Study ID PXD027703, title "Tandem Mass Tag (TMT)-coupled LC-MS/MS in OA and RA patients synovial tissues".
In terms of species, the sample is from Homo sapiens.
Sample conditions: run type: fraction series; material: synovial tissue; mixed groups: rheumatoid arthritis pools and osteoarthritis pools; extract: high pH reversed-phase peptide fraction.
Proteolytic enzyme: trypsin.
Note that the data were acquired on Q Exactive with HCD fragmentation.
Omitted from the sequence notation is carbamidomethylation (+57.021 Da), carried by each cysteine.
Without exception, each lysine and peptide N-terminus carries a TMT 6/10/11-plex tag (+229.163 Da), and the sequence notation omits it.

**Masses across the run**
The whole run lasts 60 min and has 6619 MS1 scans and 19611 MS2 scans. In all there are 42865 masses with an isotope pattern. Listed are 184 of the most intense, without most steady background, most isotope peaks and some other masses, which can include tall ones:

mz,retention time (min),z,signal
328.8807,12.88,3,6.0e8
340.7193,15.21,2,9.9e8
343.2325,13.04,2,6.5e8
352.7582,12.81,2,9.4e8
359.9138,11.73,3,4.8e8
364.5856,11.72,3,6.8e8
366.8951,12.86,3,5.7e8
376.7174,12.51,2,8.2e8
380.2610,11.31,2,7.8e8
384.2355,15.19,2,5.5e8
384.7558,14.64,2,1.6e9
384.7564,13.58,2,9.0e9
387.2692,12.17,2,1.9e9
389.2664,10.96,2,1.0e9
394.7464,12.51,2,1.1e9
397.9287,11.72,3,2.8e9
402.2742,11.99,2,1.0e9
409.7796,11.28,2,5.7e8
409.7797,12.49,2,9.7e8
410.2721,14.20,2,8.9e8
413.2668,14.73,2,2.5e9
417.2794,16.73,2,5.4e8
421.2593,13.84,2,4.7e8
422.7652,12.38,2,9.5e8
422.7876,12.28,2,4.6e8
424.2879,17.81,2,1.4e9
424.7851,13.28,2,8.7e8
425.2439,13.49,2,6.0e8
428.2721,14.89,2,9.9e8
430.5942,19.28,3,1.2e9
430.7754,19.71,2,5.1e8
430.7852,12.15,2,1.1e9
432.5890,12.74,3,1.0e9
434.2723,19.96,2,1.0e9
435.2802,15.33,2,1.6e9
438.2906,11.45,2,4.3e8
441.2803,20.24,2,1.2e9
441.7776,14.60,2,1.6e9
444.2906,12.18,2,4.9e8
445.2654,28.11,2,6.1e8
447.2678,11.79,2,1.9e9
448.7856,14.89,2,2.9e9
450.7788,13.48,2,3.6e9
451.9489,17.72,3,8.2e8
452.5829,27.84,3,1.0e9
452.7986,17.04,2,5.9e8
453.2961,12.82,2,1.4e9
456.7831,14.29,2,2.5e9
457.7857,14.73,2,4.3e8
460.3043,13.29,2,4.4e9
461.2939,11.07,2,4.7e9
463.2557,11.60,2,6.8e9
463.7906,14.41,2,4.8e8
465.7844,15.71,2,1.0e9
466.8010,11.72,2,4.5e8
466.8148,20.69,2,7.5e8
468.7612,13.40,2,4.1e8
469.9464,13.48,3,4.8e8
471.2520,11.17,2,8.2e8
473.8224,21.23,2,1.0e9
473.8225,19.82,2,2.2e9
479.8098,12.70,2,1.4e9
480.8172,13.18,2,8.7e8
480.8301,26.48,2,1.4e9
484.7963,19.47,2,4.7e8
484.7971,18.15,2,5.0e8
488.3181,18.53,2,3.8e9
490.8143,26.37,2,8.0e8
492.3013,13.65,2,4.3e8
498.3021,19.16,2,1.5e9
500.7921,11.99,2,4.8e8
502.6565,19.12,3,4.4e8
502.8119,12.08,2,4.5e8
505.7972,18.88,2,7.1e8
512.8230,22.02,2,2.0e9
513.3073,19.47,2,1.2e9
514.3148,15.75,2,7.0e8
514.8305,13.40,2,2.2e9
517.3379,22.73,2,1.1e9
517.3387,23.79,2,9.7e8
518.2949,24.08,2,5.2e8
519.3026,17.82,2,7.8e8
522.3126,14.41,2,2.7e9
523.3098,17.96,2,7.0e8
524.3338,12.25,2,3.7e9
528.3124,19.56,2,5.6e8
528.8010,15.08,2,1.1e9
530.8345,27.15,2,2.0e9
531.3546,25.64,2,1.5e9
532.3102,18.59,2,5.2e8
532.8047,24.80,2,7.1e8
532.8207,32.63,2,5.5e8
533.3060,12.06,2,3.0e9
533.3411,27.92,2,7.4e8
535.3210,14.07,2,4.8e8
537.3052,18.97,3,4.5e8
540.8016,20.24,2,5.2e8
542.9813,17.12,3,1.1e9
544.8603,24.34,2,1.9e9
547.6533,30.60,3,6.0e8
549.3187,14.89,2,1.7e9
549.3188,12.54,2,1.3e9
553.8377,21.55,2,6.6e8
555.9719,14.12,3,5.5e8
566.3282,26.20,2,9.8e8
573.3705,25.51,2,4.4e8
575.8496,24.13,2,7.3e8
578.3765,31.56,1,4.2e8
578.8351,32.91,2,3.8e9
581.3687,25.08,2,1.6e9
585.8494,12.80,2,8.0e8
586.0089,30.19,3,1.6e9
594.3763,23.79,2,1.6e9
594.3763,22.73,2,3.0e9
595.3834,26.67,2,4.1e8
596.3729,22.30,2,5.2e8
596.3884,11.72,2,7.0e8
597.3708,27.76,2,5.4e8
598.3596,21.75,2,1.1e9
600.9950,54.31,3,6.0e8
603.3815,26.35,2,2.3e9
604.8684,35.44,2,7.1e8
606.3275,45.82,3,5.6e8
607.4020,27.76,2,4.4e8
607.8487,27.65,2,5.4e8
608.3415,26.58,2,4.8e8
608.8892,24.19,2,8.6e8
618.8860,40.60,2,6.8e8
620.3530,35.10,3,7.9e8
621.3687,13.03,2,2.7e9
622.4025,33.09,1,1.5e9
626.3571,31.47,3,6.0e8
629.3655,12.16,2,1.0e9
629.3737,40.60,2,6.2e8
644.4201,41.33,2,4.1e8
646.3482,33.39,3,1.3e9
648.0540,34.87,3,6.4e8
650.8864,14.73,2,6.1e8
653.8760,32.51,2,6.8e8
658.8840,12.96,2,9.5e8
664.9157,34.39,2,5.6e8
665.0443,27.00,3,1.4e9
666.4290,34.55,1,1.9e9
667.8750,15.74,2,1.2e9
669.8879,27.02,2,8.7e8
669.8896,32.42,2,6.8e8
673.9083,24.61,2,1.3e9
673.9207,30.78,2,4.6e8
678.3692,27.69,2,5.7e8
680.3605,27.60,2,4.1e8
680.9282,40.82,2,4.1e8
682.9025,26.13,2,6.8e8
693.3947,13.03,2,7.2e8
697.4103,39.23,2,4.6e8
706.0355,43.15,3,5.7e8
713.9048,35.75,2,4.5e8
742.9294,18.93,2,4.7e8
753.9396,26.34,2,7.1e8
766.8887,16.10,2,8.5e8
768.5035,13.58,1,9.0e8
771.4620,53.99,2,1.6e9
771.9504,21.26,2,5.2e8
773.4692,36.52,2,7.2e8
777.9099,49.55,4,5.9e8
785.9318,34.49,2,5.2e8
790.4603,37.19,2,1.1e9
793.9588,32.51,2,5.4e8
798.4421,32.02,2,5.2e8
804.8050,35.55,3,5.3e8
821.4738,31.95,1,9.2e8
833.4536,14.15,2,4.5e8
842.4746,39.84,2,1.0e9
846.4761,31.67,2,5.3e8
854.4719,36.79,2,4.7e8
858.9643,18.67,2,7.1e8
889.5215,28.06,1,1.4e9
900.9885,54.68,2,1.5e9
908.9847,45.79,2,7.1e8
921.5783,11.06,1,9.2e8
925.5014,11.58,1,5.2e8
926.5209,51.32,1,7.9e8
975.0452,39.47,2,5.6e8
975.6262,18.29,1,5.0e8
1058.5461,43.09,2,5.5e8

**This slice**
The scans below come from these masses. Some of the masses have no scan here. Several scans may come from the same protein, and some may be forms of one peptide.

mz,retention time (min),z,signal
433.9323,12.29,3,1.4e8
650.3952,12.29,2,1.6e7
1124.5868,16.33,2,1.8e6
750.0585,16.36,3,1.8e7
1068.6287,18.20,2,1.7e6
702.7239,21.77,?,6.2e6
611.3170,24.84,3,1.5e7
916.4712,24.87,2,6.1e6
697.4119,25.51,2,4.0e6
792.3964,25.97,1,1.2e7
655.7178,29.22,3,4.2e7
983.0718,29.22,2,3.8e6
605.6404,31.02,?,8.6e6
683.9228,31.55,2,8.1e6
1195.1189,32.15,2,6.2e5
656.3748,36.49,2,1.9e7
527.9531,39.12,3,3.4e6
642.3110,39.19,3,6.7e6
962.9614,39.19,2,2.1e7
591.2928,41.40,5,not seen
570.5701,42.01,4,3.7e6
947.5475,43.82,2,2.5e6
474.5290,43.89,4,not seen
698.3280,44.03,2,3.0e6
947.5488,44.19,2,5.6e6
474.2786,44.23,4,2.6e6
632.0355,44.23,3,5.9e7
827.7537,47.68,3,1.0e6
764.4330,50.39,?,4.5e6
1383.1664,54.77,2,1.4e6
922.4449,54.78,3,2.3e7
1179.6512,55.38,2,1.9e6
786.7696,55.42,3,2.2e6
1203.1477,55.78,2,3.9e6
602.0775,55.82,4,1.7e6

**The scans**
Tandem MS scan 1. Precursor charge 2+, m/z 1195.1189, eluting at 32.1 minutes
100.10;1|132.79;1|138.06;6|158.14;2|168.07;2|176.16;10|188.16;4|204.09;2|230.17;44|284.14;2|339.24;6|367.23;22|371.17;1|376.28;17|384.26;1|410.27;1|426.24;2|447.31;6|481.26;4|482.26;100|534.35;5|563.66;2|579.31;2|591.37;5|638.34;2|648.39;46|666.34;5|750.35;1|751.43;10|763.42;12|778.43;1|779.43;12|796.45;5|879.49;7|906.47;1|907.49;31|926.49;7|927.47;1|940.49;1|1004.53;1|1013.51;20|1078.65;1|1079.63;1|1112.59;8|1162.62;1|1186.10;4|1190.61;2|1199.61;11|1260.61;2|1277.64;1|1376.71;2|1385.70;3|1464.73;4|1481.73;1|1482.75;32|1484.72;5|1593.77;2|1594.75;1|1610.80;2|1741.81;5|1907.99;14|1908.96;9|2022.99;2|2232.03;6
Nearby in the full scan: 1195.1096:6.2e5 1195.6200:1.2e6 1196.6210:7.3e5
Putative peptide: HDPSLQPWSVSYDGGSAK - very strong
From: Carbonic anhydrase 3 (CA3, P07451)
Explained peaks: 230.17 tag ion; 284.14 internal-PW; 339.24 a1; 367.23 b1; 371.17 internal-PWS; 376.28 y1; 426.24 internal-PSLQ; 447.31 y2; 482.26 b2; 534.35 y3; 579.31 b3; 591.37 y4; 648.39 y5; 666.34 b4; 751.43 a5; 763.42 y6; 779.43 b5; 879.49 a6; 907.49 b6; 926.49 y7; 1004.53 b7; 1013.51 y8; 1112.59 y9; 1162.62 a8; 1186.10 precursor-H2O^2+; 1190.61 b8; 1199.61 y10; 1260.61 b9-NH3; 1277.64 b9; 1376.71 b10; 1385.70 y11; 1464.73 y12-H2O; 1482.75 y12; 1593.77 y13-NH3; 1610.80 y13; 1907.99 y16; 2022.99 y17

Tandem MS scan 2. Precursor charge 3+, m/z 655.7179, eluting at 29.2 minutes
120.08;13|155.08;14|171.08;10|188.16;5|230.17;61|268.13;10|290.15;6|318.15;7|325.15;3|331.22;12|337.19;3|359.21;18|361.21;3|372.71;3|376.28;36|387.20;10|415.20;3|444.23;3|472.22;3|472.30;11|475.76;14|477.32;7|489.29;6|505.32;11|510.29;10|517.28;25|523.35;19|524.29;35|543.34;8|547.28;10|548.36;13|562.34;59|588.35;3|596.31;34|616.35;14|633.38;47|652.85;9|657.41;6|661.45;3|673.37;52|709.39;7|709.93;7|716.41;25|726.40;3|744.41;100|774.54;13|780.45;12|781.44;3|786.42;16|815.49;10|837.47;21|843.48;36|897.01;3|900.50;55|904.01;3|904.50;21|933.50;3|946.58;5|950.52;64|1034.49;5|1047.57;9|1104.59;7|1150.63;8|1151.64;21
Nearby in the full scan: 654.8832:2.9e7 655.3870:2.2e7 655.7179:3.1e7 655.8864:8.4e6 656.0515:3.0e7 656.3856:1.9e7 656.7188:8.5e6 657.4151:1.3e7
Putative peptide: MADKDGDLIATK - very strong
From: Calumenin (CALU, O43852)
Explained peaks: 230.17 tag ion; 361.21 b1; 376.28 y1; 477.32 y2; 510.29 b5^2+; 547.28 b3; 548.36 y3; 596.31 b7^2+; 652.85 b8^2+; 661.45 y4; 709.39 b9^2+; 709.93 y9^2+; 774.54 y5; 786.42 b11-H2O^2+; 946.58 y7

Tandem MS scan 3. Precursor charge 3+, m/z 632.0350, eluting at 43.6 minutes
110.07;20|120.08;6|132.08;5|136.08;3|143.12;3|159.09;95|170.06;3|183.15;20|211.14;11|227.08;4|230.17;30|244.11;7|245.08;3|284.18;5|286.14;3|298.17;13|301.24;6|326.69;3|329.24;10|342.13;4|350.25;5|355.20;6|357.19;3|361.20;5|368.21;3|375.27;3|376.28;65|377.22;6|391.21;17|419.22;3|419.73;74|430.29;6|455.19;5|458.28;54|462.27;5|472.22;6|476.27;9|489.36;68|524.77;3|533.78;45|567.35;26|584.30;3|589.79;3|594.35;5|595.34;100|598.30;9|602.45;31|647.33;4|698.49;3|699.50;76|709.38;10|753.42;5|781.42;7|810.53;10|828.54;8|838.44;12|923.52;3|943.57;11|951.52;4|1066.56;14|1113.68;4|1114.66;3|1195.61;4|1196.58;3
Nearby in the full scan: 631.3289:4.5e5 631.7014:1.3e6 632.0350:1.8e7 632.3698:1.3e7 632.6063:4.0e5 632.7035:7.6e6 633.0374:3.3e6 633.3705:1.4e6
Putative peptide: VEHWGLDEPLLK - very strong
From: HLA class II histocompatibility antigen, DR alpha chain (HLA-DRA, P01903) (or a close relative)
Explained peaks: 110.07 immonium H; 159.09 immonium W; 183.15 internal-PL-CO; 211.14 internal-PL; 230.17 tag ion; 244.11 internal-WG; 245.08 internal-DE; 286.14 internal-GLD; 298.17 b3^2+; 301.24 a1; 329.24 b1; 342.13 internal-DEP; 350.25 y4^2+; 357.19 internal-WGL; 376.28 y1; 391.21 b4^2+; 419.73 b5^2+; 430.29 a2; 458.28 b2; 472.22 internal-WGLD; 476.27 b6^2+; 489.36 y2; 524.77 b7-H2O^2+; 533.78 b7^2+; 567.35 a3; 595.34 b3; 598.30 b8^2+; 602.45 y3; 699.50 y4; 753.42 a4; 781.42 b4; 810.53 y5-H2O; 828.54 y5; 838.44 b5; 943.57 y6; 951.52 b6; 1066.56 b7; 1113.68 y8; 1195.61 b8

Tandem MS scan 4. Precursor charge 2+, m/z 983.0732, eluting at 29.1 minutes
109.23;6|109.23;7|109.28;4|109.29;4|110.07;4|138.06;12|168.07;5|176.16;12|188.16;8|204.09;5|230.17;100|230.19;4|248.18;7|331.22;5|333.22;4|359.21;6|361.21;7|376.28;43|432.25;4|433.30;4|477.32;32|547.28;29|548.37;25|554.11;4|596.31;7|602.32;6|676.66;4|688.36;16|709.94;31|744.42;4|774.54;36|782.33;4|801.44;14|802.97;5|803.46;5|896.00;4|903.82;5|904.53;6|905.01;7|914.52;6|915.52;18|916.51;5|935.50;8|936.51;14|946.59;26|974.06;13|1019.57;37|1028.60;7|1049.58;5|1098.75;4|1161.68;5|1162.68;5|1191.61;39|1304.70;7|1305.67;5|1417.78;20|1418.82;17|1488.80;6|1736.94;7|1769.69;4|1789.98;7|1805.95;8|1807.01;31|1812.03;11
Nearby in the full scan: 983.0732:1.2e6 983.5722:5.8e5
The same neutral mass as scan 2, in a different charge state and at about the same time. The peaks in common include scan 2's b3, b7^2+, y1, y2, y3, y5, y7 and y9^2+.
Putative peptide: MADKDGDLIATK - very strong
From: Calumenin (CALU, O43852)
Explained peaks: 230.17 tag ion; 333.22 a1; 361.21 b1; 376.28 y1; 432.25 b2; 477.32 y2; 547.28 b3; 548.37 y3; 596.31 b7^2+; 709.94 y9^2+; 774.54 y5; 802.97 y11^2+; 904.53 b4; 946.59 y7; 974.06 precursor-H2O^2+; 1019.57 b5; 1191.61 b7; 1304.70 b8; 1417.78 b9; 1488.80 b10

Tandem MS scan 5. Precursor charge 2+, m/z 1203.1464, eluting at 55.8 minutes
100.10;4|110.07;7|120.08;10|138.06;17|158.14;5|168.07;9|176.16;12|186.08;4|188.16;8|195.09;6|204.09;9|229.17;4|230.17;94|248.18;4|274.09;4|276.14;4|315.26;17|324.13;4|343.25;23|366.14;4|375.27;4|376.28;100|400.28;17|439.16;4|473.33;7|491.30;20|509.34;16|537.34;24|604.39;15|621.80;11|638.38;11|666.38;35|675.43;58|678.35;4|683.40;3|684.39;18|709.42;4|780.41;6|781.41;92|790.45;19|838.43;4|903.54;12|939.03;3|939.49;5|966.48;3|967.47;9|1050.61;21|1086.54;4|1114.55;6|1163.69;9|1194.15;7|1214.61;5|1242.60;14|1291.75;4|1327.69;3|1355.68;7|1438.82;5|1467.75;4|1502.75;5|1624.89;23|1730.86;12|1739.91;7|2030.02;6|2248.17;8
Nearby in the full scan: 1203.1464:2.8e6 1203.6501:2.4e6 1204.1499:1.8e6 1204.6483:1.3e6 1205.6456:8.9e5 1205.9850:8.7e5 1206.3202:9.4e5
Putative peptide: IGHEN[Deamidated]GEFQIFLDALDK - very strong
From: Carbonic anhydrase 3 (CA3, P07451)
Explained peaks: 110.07 immonium H; 120.08 immonium F; 195.09 internal-GH; 230.17 tag ion; 276.14 internal-FQ; 315.26 a1; 324.13 internal-GHE; 343.25 b1; 376.28 y1; 400.28 b2; 439.16 internal-GHEN[Deamidated]; 491.30 y2; 509.34 a3; 537.34 b3; 604.39 y3; 621.80 b9^2+; 638.38 a4; 666.38 b4; 675.43 y4; 678.35 b10^2+; 781.41 b5; 790.45 y5; 838.43 b6; 903.54 y6; 967.47 b7; 1050.61 y7; 1086.54 a8; 1114.55 b8; 1163.69 y8; 1194.15 precursor-H2O^2+; 1242.60 b9; 1291.75 y9; 1327.69 a10; 1355.68 b10; 1438.82 y10; 1502.75 b11; 1624.89 y12; 1730.86 b13; 1739.91 y13; 2030.02 b16

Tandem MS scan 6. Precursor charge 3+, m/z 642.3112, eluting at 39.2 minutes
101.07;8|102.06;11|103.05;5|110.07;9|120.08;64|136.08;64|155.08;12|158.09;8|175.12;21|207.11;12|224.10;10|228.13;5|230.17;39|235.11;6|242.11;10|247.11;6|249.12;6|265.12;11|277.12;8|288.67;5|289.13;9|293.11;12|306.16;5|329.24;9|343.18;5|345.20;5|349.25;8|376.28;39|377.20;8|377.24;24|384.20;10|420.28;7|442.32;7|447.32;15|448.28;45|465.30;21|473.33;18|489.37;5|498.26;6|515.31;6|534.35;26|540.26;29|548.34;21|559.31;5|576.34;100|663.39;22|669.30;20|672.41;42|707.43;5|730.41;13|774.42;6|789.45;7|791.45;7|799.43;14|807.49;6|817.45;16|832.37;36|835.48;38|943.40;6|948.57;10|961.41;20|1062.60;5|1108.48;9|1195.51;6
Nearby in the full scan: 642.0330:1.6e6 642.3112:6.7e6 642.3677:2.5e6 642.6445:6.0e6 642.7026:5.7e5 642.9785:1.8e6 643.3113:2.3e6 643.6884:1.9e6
Putative peptide: FAQPGSFEYEYAMR - very strong
From: Non-POU domain-containing octamer-binding protein (NONO, Q15233)
Explained peaks: 101.07 immonium Q; 102.06 immonium E; 120.08 immonium F; 136.08 immonium Y; 155.08 internal-PG; 158.09 y1-NH3; 175.12 y1; 207.11 internal-SF-CO; 224.10 internal-PGS-H2O; 230.17 tag ion; 235.11 internal-SF; 242.11 internal-PGS; 249.12 internal-FE-CO; 265.12 internal-EY-CO; 277.12 internal-FE; 289.13 y2-NH3; 293.11 internal-EY; 306.16 y2; 349.25 a1; 377.20 y3; 377.24 b1; 420.28 a2; 448.28 b2; 540.26 y4; 548.34 a3; 559.31 b3-NH3; 576.34 b3; 669.30 y5; 730.41 b5; 789.45 a6; 799.43 b6-H2O; 817.45 b6; 832.37 y6; 943.40 y7-H2O; 961.41 y7; 1108.48 y8; 1195.51 y9

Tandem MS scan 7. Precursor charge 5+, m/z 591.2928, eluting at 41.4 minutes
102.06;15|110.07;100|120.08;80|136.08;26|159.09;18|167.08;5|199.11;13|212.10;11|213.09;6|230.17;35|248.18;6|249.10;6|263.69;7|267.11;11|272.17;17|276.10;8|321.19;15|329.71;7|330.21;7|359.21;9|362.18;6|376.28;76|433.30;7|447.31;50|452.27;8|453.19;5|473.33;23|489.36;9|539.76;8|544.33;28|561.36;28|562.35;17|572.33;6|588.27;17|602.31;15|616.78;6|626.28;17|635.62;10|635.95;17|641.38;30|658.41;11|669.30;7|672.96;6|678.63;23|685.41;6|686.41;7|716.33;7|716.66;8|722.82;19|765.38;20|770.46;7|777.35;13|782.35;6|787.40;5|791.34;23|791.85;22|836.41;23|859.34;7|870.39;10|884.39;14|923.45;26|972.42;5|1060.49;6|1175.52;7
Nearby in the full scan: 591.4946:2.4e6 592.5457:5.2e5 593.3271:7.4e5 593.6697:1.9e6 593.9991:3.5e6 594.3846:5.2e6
Putative peptide: EWGYASHN[Deamidated]GPDHWHELFPNAK isolated at M+1 - strong
From: Carbonic anhydrase 3 (CA3, P07451)
Explained peaks: 102.06 immonium E; 110.07 immonium H; 120.08 immonium F; 136.08 immonium Y; 159.09 immonium W; 212.10 internal-PN; 213.09 internal-PD; 230.17 tag ion; 249.10 internal-HE-H2O; 267.11 internal-HE; 321.19 y4-NH3^2+; 329.71 y4^2+; 359.21 b1; 376.28 y1; 447.31 y2; 453.19 internal-WHE; 544.33 y3-NH3; 561.36 y3; 588.27 b8^2+; 602.31 b3; 616.78 b9^2+; 635.62 b14^3+; 635.95 b14^3+ iso1; 641.38 y4-NH3; 658.41 y4; 678.63 b15^3+; 716.33 b16^3+; 722.82 b11^2+; 765.38 b4; 782.35 b12-H2O^2+; 791.34 b12^2+; 836.41 b5; 884.39 b13^2+; 923.45 b6; 1175.52 b8

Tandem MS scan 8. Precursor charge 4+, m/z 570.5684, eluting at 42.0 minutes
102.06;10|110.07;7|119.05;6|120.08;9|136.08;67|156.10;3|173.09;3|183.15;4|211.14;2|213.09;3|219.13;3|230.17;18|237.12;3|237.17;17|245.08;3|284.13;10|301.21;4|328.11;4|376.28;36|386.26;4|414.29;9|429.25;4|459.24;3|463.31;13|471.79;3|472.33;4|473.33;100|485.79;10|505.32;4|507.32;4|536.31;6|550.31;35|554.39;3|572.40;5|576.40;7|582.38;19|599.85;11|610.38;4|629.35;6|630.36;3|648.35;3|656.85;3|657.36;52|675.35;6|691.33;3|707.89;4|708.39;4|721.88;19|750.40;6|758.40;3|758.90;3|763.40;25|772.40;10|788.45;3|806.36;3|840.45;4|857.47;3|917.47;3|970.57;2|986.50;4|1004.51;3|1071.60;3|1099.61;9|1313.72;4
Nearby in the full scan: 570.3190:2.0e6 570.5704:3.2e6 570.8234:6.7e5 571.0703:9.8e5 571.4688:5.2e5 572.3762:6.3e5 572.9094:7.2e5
Putative peptide: none found

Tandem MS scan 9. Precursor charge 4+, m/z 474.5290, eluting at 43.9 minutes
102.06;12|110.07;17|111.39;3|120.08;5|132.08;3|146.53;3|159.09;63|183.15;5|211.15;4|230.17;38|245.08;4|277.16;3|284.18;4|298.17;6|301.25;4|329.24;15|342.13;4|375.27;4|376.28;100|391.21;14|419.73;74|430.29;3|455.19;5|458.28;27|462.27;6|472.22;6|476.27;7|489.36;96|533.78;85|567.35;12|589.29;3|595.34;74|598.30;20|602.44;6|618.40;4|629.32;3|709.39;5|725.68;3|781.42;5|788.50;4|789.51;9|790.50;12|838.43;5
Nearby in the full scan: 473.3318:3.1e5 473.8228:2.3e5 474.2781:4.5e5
Putative peptide: VEHWGLDEPLLK isolated at M+1 - very strong
From: HLA class II histocompatibility antigen, DR alpha chain (HLA-DRA, P01903) (or a close relative)
Explained peaks: 102.06 immonium E; 110.07 immonium H; 159.09 immonium W; 183.15 internal-PL-CO; 211.15 internal-PL; 230.17 tag ion; 245.08 internal-DE; 298.17 b3^2+; 301.25 a1; 329.24 b1; 342.13 internal-DEP; 376.28 y1; 391.21 b4^2+; 419.73 b5^2+; 430.29 a2; 458.28 b2; 472.22 internal-WGLD; 476.27 b6^2+; 489.36 y2; 533.78 b7^2+; 567.35 a3; 589.29 b8-H2O^2+; 595.34 b3; 598.30 b8^2+; 602.44 y3; 781.42 b4

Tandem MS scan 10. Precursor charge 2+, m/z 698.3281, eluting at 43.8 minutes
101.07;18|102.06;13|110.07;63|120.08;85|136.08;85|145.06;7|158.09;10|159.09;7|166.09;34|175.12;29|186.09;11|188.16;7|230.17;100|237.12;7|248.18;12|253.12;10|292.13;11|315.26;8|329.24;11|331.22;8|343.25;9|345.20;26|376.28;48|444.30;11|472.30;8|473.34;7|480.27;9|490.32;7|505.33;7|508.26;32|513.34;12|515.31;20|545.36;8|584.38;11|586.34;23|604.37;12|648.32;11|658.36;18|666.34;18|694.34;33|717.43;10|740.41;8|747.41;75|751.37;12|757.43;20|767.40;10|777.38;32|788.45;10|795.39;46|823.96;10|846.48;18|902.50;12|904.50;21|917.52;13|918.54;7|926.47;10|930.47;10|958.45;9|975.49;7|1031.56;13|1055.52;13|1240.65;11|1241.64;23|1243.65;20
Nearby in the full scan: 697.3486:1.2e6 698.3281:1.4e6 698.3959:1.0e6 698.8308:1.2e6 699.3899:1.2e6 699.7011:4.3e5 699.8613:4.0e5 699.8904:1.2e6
Putative peptide: DYWTYQGSF - very strong
From: Carbonic anhydrase 3 (CA3, P07451)
Explained peaks: 101.07 immonium Q; 120.08 immonium F; 136.08 immonium Y; 159.09 immonium W; 166.09 y1; 230.17 tag ion; 253.12 y2; 292.13 y3-H2O; 345.20 b1; 480.27 a2; 508.26 b2; 666.34 a3; 694.34 b3; 767.40 a4; 777.38 b4-H2O; 795.39 b4; 958.45 b5

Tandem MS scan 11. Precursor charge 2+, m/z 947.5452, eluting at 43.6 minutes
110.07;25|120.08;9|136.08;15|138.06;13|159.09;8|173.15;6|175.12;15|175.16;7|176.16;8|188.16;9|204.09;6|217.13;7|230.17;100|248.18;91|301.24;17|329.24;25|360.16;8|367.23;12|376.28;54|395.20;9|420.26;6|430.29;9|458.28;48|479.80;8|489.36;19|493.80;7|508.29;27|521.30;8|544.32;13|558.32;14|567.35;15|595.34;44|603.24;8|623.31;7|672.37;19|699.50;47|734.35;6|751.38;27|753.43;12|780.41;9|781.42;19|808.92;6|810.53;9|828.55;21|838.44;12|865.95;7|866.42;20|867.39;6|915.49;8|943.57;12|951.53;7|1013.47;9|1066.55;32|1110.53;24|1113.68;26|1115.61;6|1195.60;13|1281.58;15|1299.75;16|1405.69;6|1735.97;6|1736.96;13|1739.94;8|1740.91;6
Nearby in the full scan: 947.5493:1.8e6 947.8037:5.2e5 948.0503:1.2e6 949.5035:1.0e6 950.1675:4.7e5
The same neutral mass as scan 3, at another charge and at about the same time. Shared peaks include that scan's b7, b8, y1, y2, y4, y5, y6 and y8.
Putative peptide: VEHWGLDEPLLK - very strong
From: HLA class II histocompatibility antigen, DR alpha chain (HLA-DRA, P01903) (or a close relative)
Explained peaks: 110.07 immonium H; 159.09 immonium W; 230.17 tag ion; 301.24 a1; 329.24 b1; 376.28 y1; 430.29 a2; 458.28 b2; 489.36 y2; 567.35 a3; 595.34 b3; 699.50 y4; 753.43 a4; 781.42 b4; 810.53 y5-H2O; 828.55 y5; 838.44 b5; 943.57 y6; 951.53 b6; 1066.55 b7; 1113.68 y8; 1195.60 b8; 1299.75 y9

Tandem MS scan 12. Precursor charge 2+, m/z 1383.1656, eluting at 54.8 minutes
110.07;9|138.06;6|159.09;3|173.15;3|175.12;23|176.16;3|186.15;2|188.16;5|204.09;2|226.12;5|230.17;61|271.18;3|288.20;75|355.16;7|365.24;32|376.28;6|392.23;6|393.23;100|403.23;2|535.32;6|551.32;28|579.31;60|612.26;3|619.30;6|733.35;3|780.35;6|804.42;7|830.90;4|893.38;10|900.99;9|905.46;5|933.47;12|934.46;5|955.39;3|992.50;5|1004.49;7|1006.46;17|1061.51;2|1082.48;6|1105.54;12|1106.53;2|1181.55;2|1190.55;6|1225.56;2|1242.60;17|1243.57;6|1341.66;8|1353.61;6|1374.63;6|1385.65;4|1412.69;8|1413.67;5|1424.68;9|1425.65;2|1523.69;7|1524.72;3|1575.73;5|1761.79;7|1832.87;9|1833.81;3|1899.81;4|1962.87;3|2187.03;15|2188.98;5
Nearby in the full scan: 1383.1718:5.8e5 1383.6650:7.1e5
Putative peptide: YWPQEAGEYAVHVLCNSEDIR - very strong
From: Filamin-A (FLNA, P21333)
Explained peaks: 110.07 immonium H; 159.09 immonium W; 175.12 y1; 226.12 internal-PQ; 230.17 tag ion; 271.18 y2-NH3; 288.20 y2; 355.16 internal-PQE; 365.24 a1; 393.23 b1; 403.23 y3; 551.32 a2; 579.31 b2; 612.26 internal-PQEAGE; 619.30 y5; 733.35 y6; 804.42 b4; 830.90 b12^2+; 893.38 y7; 933.47 b5; 1004.49 b6; 1006.46 y8; 1061.51 b7; 1105.54 y9; 1190.55 b8; 1225.56 y10-NH3; 1242.60 y10; 1341.66 y11; 1353.61 b9; 1374.63 precursor-NH3^2+; 1412.69 y12; 1424.68 b10; 1761.79 y15; 1832.87 y16; 2187.03 y19

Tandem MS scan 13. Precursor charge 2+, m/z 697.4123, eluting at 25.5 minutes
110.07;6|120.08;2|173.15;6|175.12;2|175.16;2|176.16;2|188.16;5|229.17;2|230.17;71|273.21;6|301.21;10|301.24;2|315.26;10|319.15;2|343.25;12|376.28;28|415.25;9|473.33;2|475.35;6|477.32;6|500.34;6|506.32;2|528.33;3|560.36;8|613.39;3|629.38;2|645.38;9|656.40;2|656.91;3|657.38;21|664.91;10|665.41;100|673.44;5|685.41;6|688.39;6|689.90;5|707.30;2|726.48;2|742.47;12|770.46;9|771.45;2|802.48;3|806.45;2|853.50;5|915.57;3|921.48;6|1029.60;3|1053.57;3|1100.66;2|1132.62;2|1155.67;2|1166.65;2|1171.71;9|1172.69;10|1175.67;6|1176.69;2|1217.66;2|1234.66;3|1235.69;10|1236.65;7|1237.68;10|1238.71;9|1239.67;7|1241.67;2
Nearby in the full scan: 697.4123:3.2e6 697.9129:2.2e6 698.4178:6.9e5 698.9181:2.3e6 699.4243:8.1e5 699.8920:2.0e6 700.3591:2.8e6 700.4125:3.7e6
Putative peptide: ANLEIM[Oxidation]TK - very strong
From: HLA class II histocompatibility antigen, DR alpha chain (HLA-DRA, P01903)
Explained peaks: 230.17 tag ion; 273.21 a1; 301.21 b1; 376.28 y1; 415.25 b2; 477.32 y2; 500.34 a3; 528.33 b3; 560.36 y3-CH4SO; 629.38 a4; 657.38 b4; 665.41 precursor-CH4SO^2+; 673.44 y4-CH4SO; 688.39 precursor-H2O^2+; 742.47 a5; 770.46 b5; 853.50 b6-CH4SO; 915.57 y6-CH4SO

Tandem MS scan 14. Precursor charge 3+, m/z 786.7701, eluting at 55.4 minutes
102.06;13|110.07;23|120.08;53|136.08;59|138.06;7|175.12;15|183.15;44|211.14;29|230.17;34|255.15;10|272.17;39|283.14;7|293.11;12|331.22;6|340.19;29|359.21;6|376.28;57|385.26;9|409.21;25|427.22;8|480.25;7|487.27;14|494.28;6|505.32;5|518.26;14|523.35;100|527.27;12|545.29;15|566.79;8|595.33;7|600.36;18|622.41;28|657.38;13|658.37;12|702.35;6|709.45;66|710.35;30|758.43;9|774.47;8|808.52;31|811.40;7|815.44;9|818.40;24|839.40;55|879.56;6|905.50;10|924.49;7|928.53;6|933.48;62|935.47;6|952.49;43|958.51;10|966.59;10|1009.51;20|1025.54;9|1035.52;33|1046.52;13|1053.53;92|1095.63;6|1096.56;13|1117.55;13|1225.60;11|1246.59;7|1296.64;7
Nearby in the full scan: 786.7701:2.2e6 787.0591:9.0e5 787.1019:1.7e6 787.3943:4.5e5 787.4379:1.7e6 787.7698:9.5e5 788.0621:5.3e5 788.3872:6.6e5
Putative peptide: TYTDELTPIESAVSVFK - very strong
From: NADH dehydrogenase [ubiquinone] iron-sulfur protein 3, mitochondrial (NDUFS3, O75489)
Explained peaks: 102.06 immonium E; 120.08 immonium F; 136.08 immonium Y; 183.15 internal-PI-CO; 211.14 internal-PI; 230.17 tag ion; 331.22 b1; 340.19 internal-PIE; 376.28 y1; 427.22 internal-PIES; 494.28 b2; 523.35 y2; 595.33 b3; 622.41 y3; 709.45 y4; 808.52 y5; 811.40 a5; 839.40 b5; 879.56 y6; 924.49 y15-NH3^2+; 952.49 b6; 966.59 y7; 1025.54 a7; 1035.52 b7-H2O; 1053.53 b7; 1095.63 y8

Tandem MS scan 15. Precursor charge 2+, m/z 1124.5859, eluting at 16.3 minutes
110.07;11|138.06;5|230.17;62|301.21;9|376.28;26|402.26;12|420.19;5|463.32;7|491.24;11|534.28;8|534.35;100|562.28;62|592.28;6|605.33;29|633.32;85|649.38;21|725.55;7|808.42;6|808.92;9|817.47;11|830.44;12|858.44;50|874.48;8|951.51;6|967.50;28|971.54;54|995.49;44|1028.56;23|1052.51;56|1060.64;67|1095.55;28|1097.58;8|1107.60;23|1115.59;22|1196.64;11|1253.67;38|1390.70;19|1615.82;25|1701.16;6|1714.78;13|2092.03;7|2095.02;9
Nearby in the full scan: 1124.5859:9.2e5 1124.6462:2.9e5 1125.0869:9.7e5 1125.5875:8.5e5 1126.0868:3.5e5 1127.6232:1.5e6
Putative peptide: ATCAPQHGAPGPGPADASK - very strong
From: Filamin-A (FLNA, P21333)
Explained peaks: 110.07 immonium H; 230.17 tag ion; 301.21 b1; 376.28 y1; 402.26 b2; 463.32 y2; 491.24 internal-PQHGA; 534.35 y3; 562.28 b3; 605.33 a4; 633.32 b4; 649.38 y4; 808.42 y15^2+; 808.92 y15^2+ iso1; 817.47 y6; 830.44 a6; 858.44 b6; 874.48 y7; 967.50 a7; 971.54 y8; 995.49 b7; 1028.56 y9; 1052.51 b8; 1107.60 y10-H2O; 1115.59 precursor-H2O^2+; 1196.64 y11; 1253.67 y12; 1390.70 y13; 1615.82 y15

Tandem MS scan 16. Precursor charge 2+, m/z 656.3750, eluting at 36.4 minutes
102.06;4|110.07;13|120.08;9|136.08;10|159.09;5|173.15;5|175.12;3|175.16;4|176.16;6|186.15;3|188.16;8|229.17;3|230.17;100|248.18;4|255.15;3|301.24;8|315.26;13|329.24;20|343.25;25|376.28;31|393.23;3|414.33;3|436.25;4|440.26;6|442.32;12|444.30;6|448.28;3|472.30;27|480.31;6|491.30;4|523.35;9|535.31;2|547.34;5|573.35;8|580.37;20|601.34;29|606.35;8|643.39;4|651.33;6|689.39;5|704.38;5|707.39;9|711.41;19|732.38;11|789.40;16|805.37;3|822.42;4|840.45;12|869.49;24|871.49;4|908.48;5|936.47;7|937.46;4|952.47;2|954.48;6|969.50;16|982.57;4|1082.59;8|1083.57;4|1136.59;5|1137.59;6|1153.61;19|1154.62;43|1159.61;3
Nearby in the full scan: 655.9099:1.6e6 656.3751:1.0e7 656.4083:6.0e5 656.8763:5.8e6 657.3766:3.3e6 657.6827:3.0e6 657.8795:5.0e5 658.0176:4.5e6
Putative peptide: LEEMGFK - very strong
From: Septin-6 (SEPTIN6, Q14141) (or a close relative)
Explained peaks: 102.06 immonium E; 120.08 immonium F; 230.17 tag ion; 315.26 a1; 343.25 b1; 376.28 y1; 444.30 a2; 472.30 b2; 523.35 y2; 573.35 a3; 580.37 y3; 601.34 b3; 704.38 a4; 711.41 y4; 732.38 b4; 789.40 b5; 840.45 y5; 936.47 b6; 952.47 y6-NH3; 969.50 y6

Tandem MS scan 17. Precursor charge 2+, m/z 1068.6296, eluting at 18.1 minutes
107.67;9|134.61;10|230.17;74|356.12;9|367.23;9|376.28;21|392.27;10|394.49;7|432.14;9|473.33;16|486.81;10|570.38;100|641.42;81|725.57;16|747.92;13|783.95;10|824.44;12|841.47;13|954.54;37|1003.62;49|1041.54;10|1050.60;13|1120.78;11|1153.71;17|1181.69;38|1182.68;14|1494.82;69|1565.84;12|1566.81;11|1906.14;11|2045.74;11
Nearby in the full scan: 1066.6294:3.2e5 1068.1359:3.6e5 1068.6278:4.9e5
Putative peptide: HSLEQKPTDAPPK isolated at M+1 - very strong
From: HLA class II histocompatibility antigen gamma chain (CD74, P04233)
Explained peaks: 230.17 tag ion; 367.23 b1; 376.28 y1; 473.33 y2; 570.38 y3; 641.42 y4; 747.92 b9^2+; 824.44 b5; 954.54 y7; 1153.71 a6; 1181.69 b6; 1494.82 b9; 1565.84 b10

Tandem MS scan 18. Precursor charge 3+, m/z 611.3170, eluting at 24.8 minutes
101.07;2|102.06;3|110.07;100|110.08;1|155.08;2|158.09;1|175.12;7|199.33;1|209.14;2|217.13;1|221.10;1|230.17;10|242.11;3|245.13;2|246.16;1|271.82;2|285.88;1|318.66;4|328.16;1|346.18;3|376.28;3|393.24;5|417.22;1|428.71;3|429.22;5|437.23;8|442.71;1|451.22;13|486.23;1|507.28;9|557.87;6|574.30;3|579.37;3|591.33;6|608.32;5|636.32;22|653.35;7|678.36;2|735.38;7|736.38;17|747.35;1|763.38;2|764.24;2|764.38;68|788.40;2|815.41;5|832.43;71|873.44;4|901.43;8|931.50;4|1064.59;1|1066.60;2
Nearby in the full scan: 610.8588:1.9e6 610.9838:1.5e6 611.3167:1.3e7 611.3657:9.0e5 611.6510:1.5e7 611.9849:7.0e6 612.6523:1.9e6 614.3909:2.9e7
Putative peptide: YNEQHVPGSPFTAR - very strong
From: Filamin-A (FLNA, P21333)
Explained peaks: 101.07 immonium Q; 102.06 immonium E; 110.07 immonium H; 155.08 internal-PG; 158.09 y1-NH3; 175.12 y1; 217.13 internal-PF-CO; 230.17 tag ion; 242.11 internal-PGS; 245.13 internal-PF; 246.16 y2; 328.16 internal-PFT-H2O; 346.18 internal-PFT; 393.24 b1; 442.71 b5-NH3^2+; 451.22 b5^2+; 486.23 internal-PGSPF; 507.28 b2; 574.30 y5-NH3; 591.33 y5; 608.32 a3; 636.32 b3; 678.36 y6; 735.38 y7; 736.38 a4; 747.35 b4-NH3; 764.38 b4; 815.41 y8-NH3; 832.43 y8; 901.43 b5; 931.50 y9

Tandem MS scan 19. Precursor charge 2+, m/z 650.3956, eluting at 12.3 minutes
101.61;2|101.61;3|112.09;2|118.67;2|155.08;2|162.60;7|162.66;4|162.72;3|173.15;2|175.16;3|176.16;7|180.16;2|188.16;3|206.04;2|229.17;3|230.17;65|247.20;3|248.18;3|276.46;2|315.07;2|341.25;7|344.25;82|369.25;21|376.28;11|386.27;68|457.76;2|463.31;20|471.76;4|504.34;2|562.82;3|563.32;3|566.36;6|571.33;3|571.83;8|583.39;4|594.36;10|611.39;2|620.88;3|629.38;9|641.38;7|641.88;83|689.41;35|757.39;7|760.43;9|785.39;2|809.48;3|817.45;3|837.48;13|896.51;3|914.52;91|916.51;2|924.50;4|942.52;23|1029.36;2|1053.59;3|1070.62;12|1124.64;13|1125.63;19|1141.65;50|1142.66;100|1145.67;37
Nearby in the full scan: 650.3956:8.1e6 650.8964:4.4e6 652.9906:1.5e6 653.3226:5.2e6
Putative peptide: RPGAPESK - very strong
From: HLA class II histocompatibility antigen gamma chain (CD74, P04233)
Explained peaks: 112.09 immonium R-NH3; 230.17 tag ion; 376.28 y1; 386.27 b1; 457.76 y7^2+; 463.31 y2; 583.39 a4; 594.36 b4-NH3; 611.39 b4; 641.38 precursor-H2O^2+; 641.88 precursor-NH3^2+; 689.41 y4; 760.43 y5; 809.48 a6; 817.45 y6; 837.48 b6; 896.51 y7-H2O; 914.52 y7; 924.50 b7

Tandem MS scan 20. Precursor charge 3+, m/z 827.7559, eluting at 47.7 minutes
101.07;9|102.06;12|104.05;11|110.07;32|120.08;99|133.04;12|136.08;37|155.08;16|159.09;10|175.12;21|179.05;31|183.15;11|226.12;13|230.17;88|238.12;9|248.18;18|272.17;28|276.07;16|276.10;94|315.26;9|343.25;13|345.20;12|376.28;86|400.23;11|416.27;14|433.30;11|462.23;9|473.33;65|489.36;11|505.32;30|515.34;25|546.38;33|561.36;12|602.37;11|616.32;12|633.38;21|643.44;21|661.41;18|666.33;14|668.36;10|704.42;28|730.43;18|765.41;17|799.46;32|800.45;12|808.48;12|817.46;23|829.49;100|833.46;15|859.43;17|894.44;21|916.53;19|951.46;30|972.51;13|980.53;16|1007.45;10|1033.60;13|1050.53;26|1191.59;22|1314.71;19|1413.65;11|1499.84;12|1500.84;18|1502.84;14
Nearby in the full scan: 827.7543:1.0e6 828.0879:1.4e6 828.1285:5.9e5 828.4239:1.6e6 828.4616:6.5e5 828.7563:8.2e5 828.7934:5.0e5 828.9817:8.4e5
Putative peptide: SVVSQSVCDYFFEAQEK - very strong
From: AP-3 complex subunit mu-1 (AP3M1, Q9Y2T2)
Explained peaks: 101.07 immonium Q; 102.06 immonium E; 120.08 immonium F; 133.04 immonium C(cam); 136.08 immonium Y; 230.17 tag ion; 376.28 y1; 416.27 b2; 505.32 y2; 515.34 b3; 602.37 b4; 633.38 y3; 704.42 y4; 730.43 b5; 817.46 b6; 833.46 y5; 916.53 b7; 980.53 y6; 1191.59 b9

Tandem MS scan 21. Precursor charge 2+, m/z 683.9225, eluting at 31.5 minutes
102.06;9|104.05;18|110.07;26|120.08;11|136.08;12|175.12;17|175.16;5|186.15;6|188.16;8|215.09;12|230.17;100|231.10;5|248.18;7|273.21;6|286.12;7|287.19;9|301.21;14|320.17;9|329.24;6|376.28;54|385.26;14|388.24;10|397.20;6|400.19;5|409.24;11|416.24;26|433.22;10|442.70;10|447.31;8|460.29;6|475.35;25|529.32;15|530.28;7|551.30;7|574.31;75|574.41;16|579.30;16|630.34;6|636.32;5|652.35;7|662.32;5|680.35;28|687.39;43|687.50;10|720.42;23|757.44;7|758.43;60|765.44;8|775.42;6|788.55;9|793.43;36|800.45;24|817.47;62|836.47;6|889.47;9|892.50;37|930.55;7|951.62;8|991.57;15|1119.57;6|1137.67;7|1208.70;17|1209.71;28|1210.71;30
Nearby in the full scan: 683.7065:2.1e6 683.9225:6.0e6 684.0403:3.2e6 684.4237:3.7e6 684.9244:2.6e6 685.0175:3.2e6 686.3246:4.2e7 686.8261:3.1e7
Putative peptide: GEYTLVVK - very strong
From: Filamin-A (FLNA, P21333)
Explained peaks: 102.06 immonium E; 136.08 immonium Y; 230.17 tag ion; 287.19 b1; 376.28 y1; 388.24 a2; 416.24 b2; 475.35 y2; 551.30 a3; 574.41 y3; 579.30 b3; 652.35 a4; 680.35 b4; 687.50 y4; 765.44 a5; 775.42 b5-H2O; 788.55 y5; 793.43 b5; 892.50 b6; 991.57 b7
Another precursor seems to contribute: AASDIAMTELPPTHPIR (3+), giving 175.12 y1; 385.26 y3; 574.31 b4; 687.39 b5; 720.42 y6; 758.43 b6; 817.47 y7; 889.47 b7; 930.55 y8

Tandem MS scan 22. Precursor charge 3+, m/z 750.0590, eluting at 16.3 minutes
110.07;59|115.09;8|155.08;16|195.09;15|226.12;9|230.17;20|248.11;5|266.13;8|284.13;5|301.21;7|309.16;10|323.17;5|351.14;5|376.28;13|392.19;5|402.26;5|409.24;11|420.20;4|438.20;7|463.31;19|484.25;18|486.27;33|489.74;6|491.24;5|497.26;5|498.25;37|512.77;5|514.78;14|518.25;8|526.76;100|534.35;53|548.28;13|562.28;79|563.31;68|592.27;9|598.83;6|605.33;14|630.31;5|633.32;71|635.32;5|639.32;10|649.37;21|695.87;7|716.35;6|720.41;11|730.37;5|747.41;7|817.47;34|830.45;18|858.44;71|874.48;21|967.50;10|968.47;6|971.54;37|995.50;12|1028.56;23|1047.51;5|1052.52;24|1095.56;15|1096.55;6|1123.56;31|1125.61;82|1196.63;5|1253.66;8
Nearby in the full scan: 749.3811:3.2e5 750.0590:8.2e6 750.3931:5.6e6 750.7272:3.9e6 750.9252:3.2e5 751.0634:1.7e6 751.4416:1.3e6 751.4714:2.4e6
Same neutral mass as scan 15, at another charge and at about the same time. Recurring here: that scan's y3, y4, y6, y7, y8, y9, y11 and y12.
Putative peptide: ATCAPQHGAPGPGPADASK - very strong
From: Filamin-A (FLNA, P21333)
Explained peaks: 110.07 immonium H; 155.08 internal-PG; 195.09 internal-HG; 226.12 internal-PQ; 230.17 tag ion; 266.13 internal-QH; 284.13 internal-PAD; 301.21 b1; 309.16 internal-PGPG; 323.17 internal-APGP; 376.28 y1; 402.26 b2; 409.24 y6^2+; 420.20 internal-PQHG; 438.20 internal-PGPAD; 463.31 y2; 486.27 y8^2+; 489.74 b7-NH3^2+; 491.24 internal-PQHGA; 498.25 b7^2+; 514.78 y9^2+; 518.25 b8-NH3^2+; 526.76 b8^2+; 534.35 y3; 562.28 b3; 563.31 y10^2+; 598.83 y11^2+; 605.33 a4; 630.31 b11-H2O^2+; 633.32 b4; 639.32 b11^2+; 649.37 y4; 695.87 y13^2+; 716.35 b13^2+; 720.41 y5; 730.37 b5; 817.47 y6; 830.45 a6; 858.44 b6; 874.48 y7; 967.50 a7; 971.54 y8; 995.50 b7; 1028.56 y9; 1052.52 b8; 1095.56 a9; 1123.56 b9; 1125.61 y10; 1196.63 y11; 1253.66 y12

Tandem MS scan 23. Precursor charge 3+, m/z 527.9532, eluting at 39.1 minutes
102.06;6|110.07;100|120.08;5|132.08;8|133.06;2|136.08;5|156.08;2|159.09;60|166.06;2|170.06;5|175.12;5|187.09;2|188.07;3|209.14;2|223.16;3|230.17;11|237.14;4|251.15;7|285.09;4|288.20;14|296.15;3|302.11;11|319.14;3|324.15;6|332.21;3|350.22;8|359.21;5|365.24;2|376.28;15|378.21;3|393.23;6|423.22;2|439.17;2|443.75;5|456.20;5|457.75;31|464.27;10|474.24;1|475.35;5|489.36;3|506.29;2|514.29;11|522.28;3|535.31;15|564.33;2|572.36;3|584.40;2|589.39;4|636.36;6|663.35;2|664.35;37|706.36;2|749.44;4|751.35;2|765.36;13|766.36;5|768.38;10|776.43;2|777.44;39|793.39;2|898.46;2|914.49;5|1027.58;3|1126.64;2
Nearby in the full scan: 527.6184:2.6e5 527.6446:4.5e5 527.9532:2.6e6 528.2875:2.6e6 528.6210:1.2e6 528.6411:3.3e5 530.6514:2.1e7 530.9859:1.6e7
Putative peptide: YAAELHLVHWN - very strong
From: Carbonic anhydrase 3 (CA3, P07451) (or a close relative)
Explained peaks: 102.06 immonium E; 110.07 immonium H; 133.06 y1; 136.08 immonium Y; 159.09 immonium W; 209.14 internal-VH-CO; 223.16 internal-LH-CO; 230.17 tag ion; 237.14 internal-VH; 251.15 internal-LH; 296.15 internal-HW-CO; 302.11 y2-NH3; 319.14 y2; 324.15 internal-HW; 350.22 internal-HLV; 365.24 a1; 393.23 b1; 423.22 internal-VHW; 439.17 y3-NH3; 456.20 y3; 457.75 b6^2+; 464.27 b2; 514.29 b7^2+; 522.28 precursor-NH3^3+; 535.31 b3; 636.36 a4; 664.35 b4; 749.44 a5; 777.44 b5; 914.49 b6; 1027.58 b7; 1126.64 b8

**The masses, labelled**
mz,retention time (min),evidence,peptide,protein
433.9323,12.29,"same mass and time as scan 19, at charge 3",RPGAPESK,CD74
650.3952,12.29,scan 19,RPGAPESK,CD74
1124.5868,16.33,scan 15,ATCAPQHGAPGPGPADASK,FLNA
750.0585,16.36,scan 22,ATCAPQHGAPGPGPADASK,FLNA
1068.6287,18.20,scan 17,HSLEQKPTDAPPK isolated at M+1,CD74
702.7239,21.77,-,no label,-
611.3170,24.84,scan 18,YNEQHVPGSPFTAR,FLNA
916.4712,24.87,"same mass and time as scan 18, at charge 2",YNEQHVPGSPFTAR,FLNA
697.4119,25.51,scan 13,ANLEIM[Oxidation]TK,HLA-DRA
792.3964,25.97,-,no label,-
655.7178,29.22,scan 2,MADKDGDLIATK,CALU
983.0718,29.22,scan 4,MADKDGDLIATK,CALU
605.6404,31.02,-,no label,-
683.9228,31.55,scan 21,GEYTLVVK,FLNA
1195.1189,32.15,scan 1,HDPSLQPWSVSYDGGSAK,CA3
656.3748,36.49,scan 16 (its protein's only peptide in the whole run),LEEMGFK,SEPTIN6 (or a close relative) (rests on one peptide)
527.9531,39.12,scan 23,YAAELHLVHWN,CA3 (or a close relative)
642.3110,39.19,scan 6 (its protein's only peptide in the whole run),FAQPGSFEYEYAMR,NONO (rests on one peptide)
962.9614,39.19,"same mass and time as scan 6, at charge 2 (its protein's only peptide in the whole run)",FAQPGSFEYEYAMR,NONO (rests on one peptide)
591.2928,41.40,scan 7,EWGYASHN[Deamidated]GPDHWHELFPNAK isolated at M+1,CA3
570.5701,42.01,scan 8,no label,-
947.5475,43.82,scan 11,VEHWGLDEPLLK,HLA-DRA (or a close relative)
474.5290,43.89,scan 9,VEHWGLDEPLLK isolated at M+1,HLA-DRA (or a close relative)
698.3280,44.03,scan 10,DYWTYQGSF,CA3
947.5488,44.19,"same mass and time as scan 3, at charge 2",VEHWGLDEPLLK,HLA-DRA (or a close relative)
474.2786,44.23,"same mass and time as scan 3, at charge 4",VEHWGLDEPLLK,HLA-DRA (or a close relative)
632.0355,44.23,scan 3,VEHWGLDEPLLK,HLA-DRA (or a close relative)
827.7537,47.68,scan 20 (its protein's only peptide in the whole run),SVVSQSVCDYFFEAQEK,AP3M1 (rests on one peptide)
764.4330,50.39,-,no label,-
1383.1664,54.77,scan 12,YWPQEAGEYAVHVLCNSEDIR,FLNA
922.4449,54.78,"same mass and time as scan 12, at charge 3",YWPQEAGEYAVHVLCNSEDIR,FLNA
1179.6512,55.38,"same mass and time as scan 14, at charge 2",TYTDELTPIESAVSVFK,NDUFS3
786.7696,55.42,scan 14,TYTDELTPIESAVSVFK,NDUFS3
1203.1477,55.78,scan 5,IGHEN[Deamidated]GEFQIFLDALDK,CA3
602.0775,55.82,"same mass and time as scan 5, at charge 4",IGHEN[Deamidated]GEFQIFLDALDK,CA3

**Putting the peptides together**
- Scans 1, 5, 7, 10 and 23: 5 peptides of Carbonic anhydrase 3 (CA3, P07451). These scans cover residues 4-24, 40-57, 114-124, 149-165 and 189-197 of its 260 residues. 1 of the peptides could also come from a close relative.
- Scans 3, 9, 11 and 13: 2 peptides of HLA class II histocompatibility antigen, DR alpha chain (HLA-DRA, P01903). These scans cover residues 93-100 and 190-201 of its 254 residues. 1 of the peptides could also come from a close relative.
- Scans 12, 15, 18, 21 and 22: 4 peptides of Filamin-A (FLNA, P21333). These scans cover residues 635-655, 1938-1951, 2541-2559 and 2624-2631 of its 2647 residues.
- Scans 17 and 19: 2 peptides of HLA class II histocompatibility antigen gamma chain (CD74, P04233). These scans cover residues 36-43 and 196-208 of its 296 residues.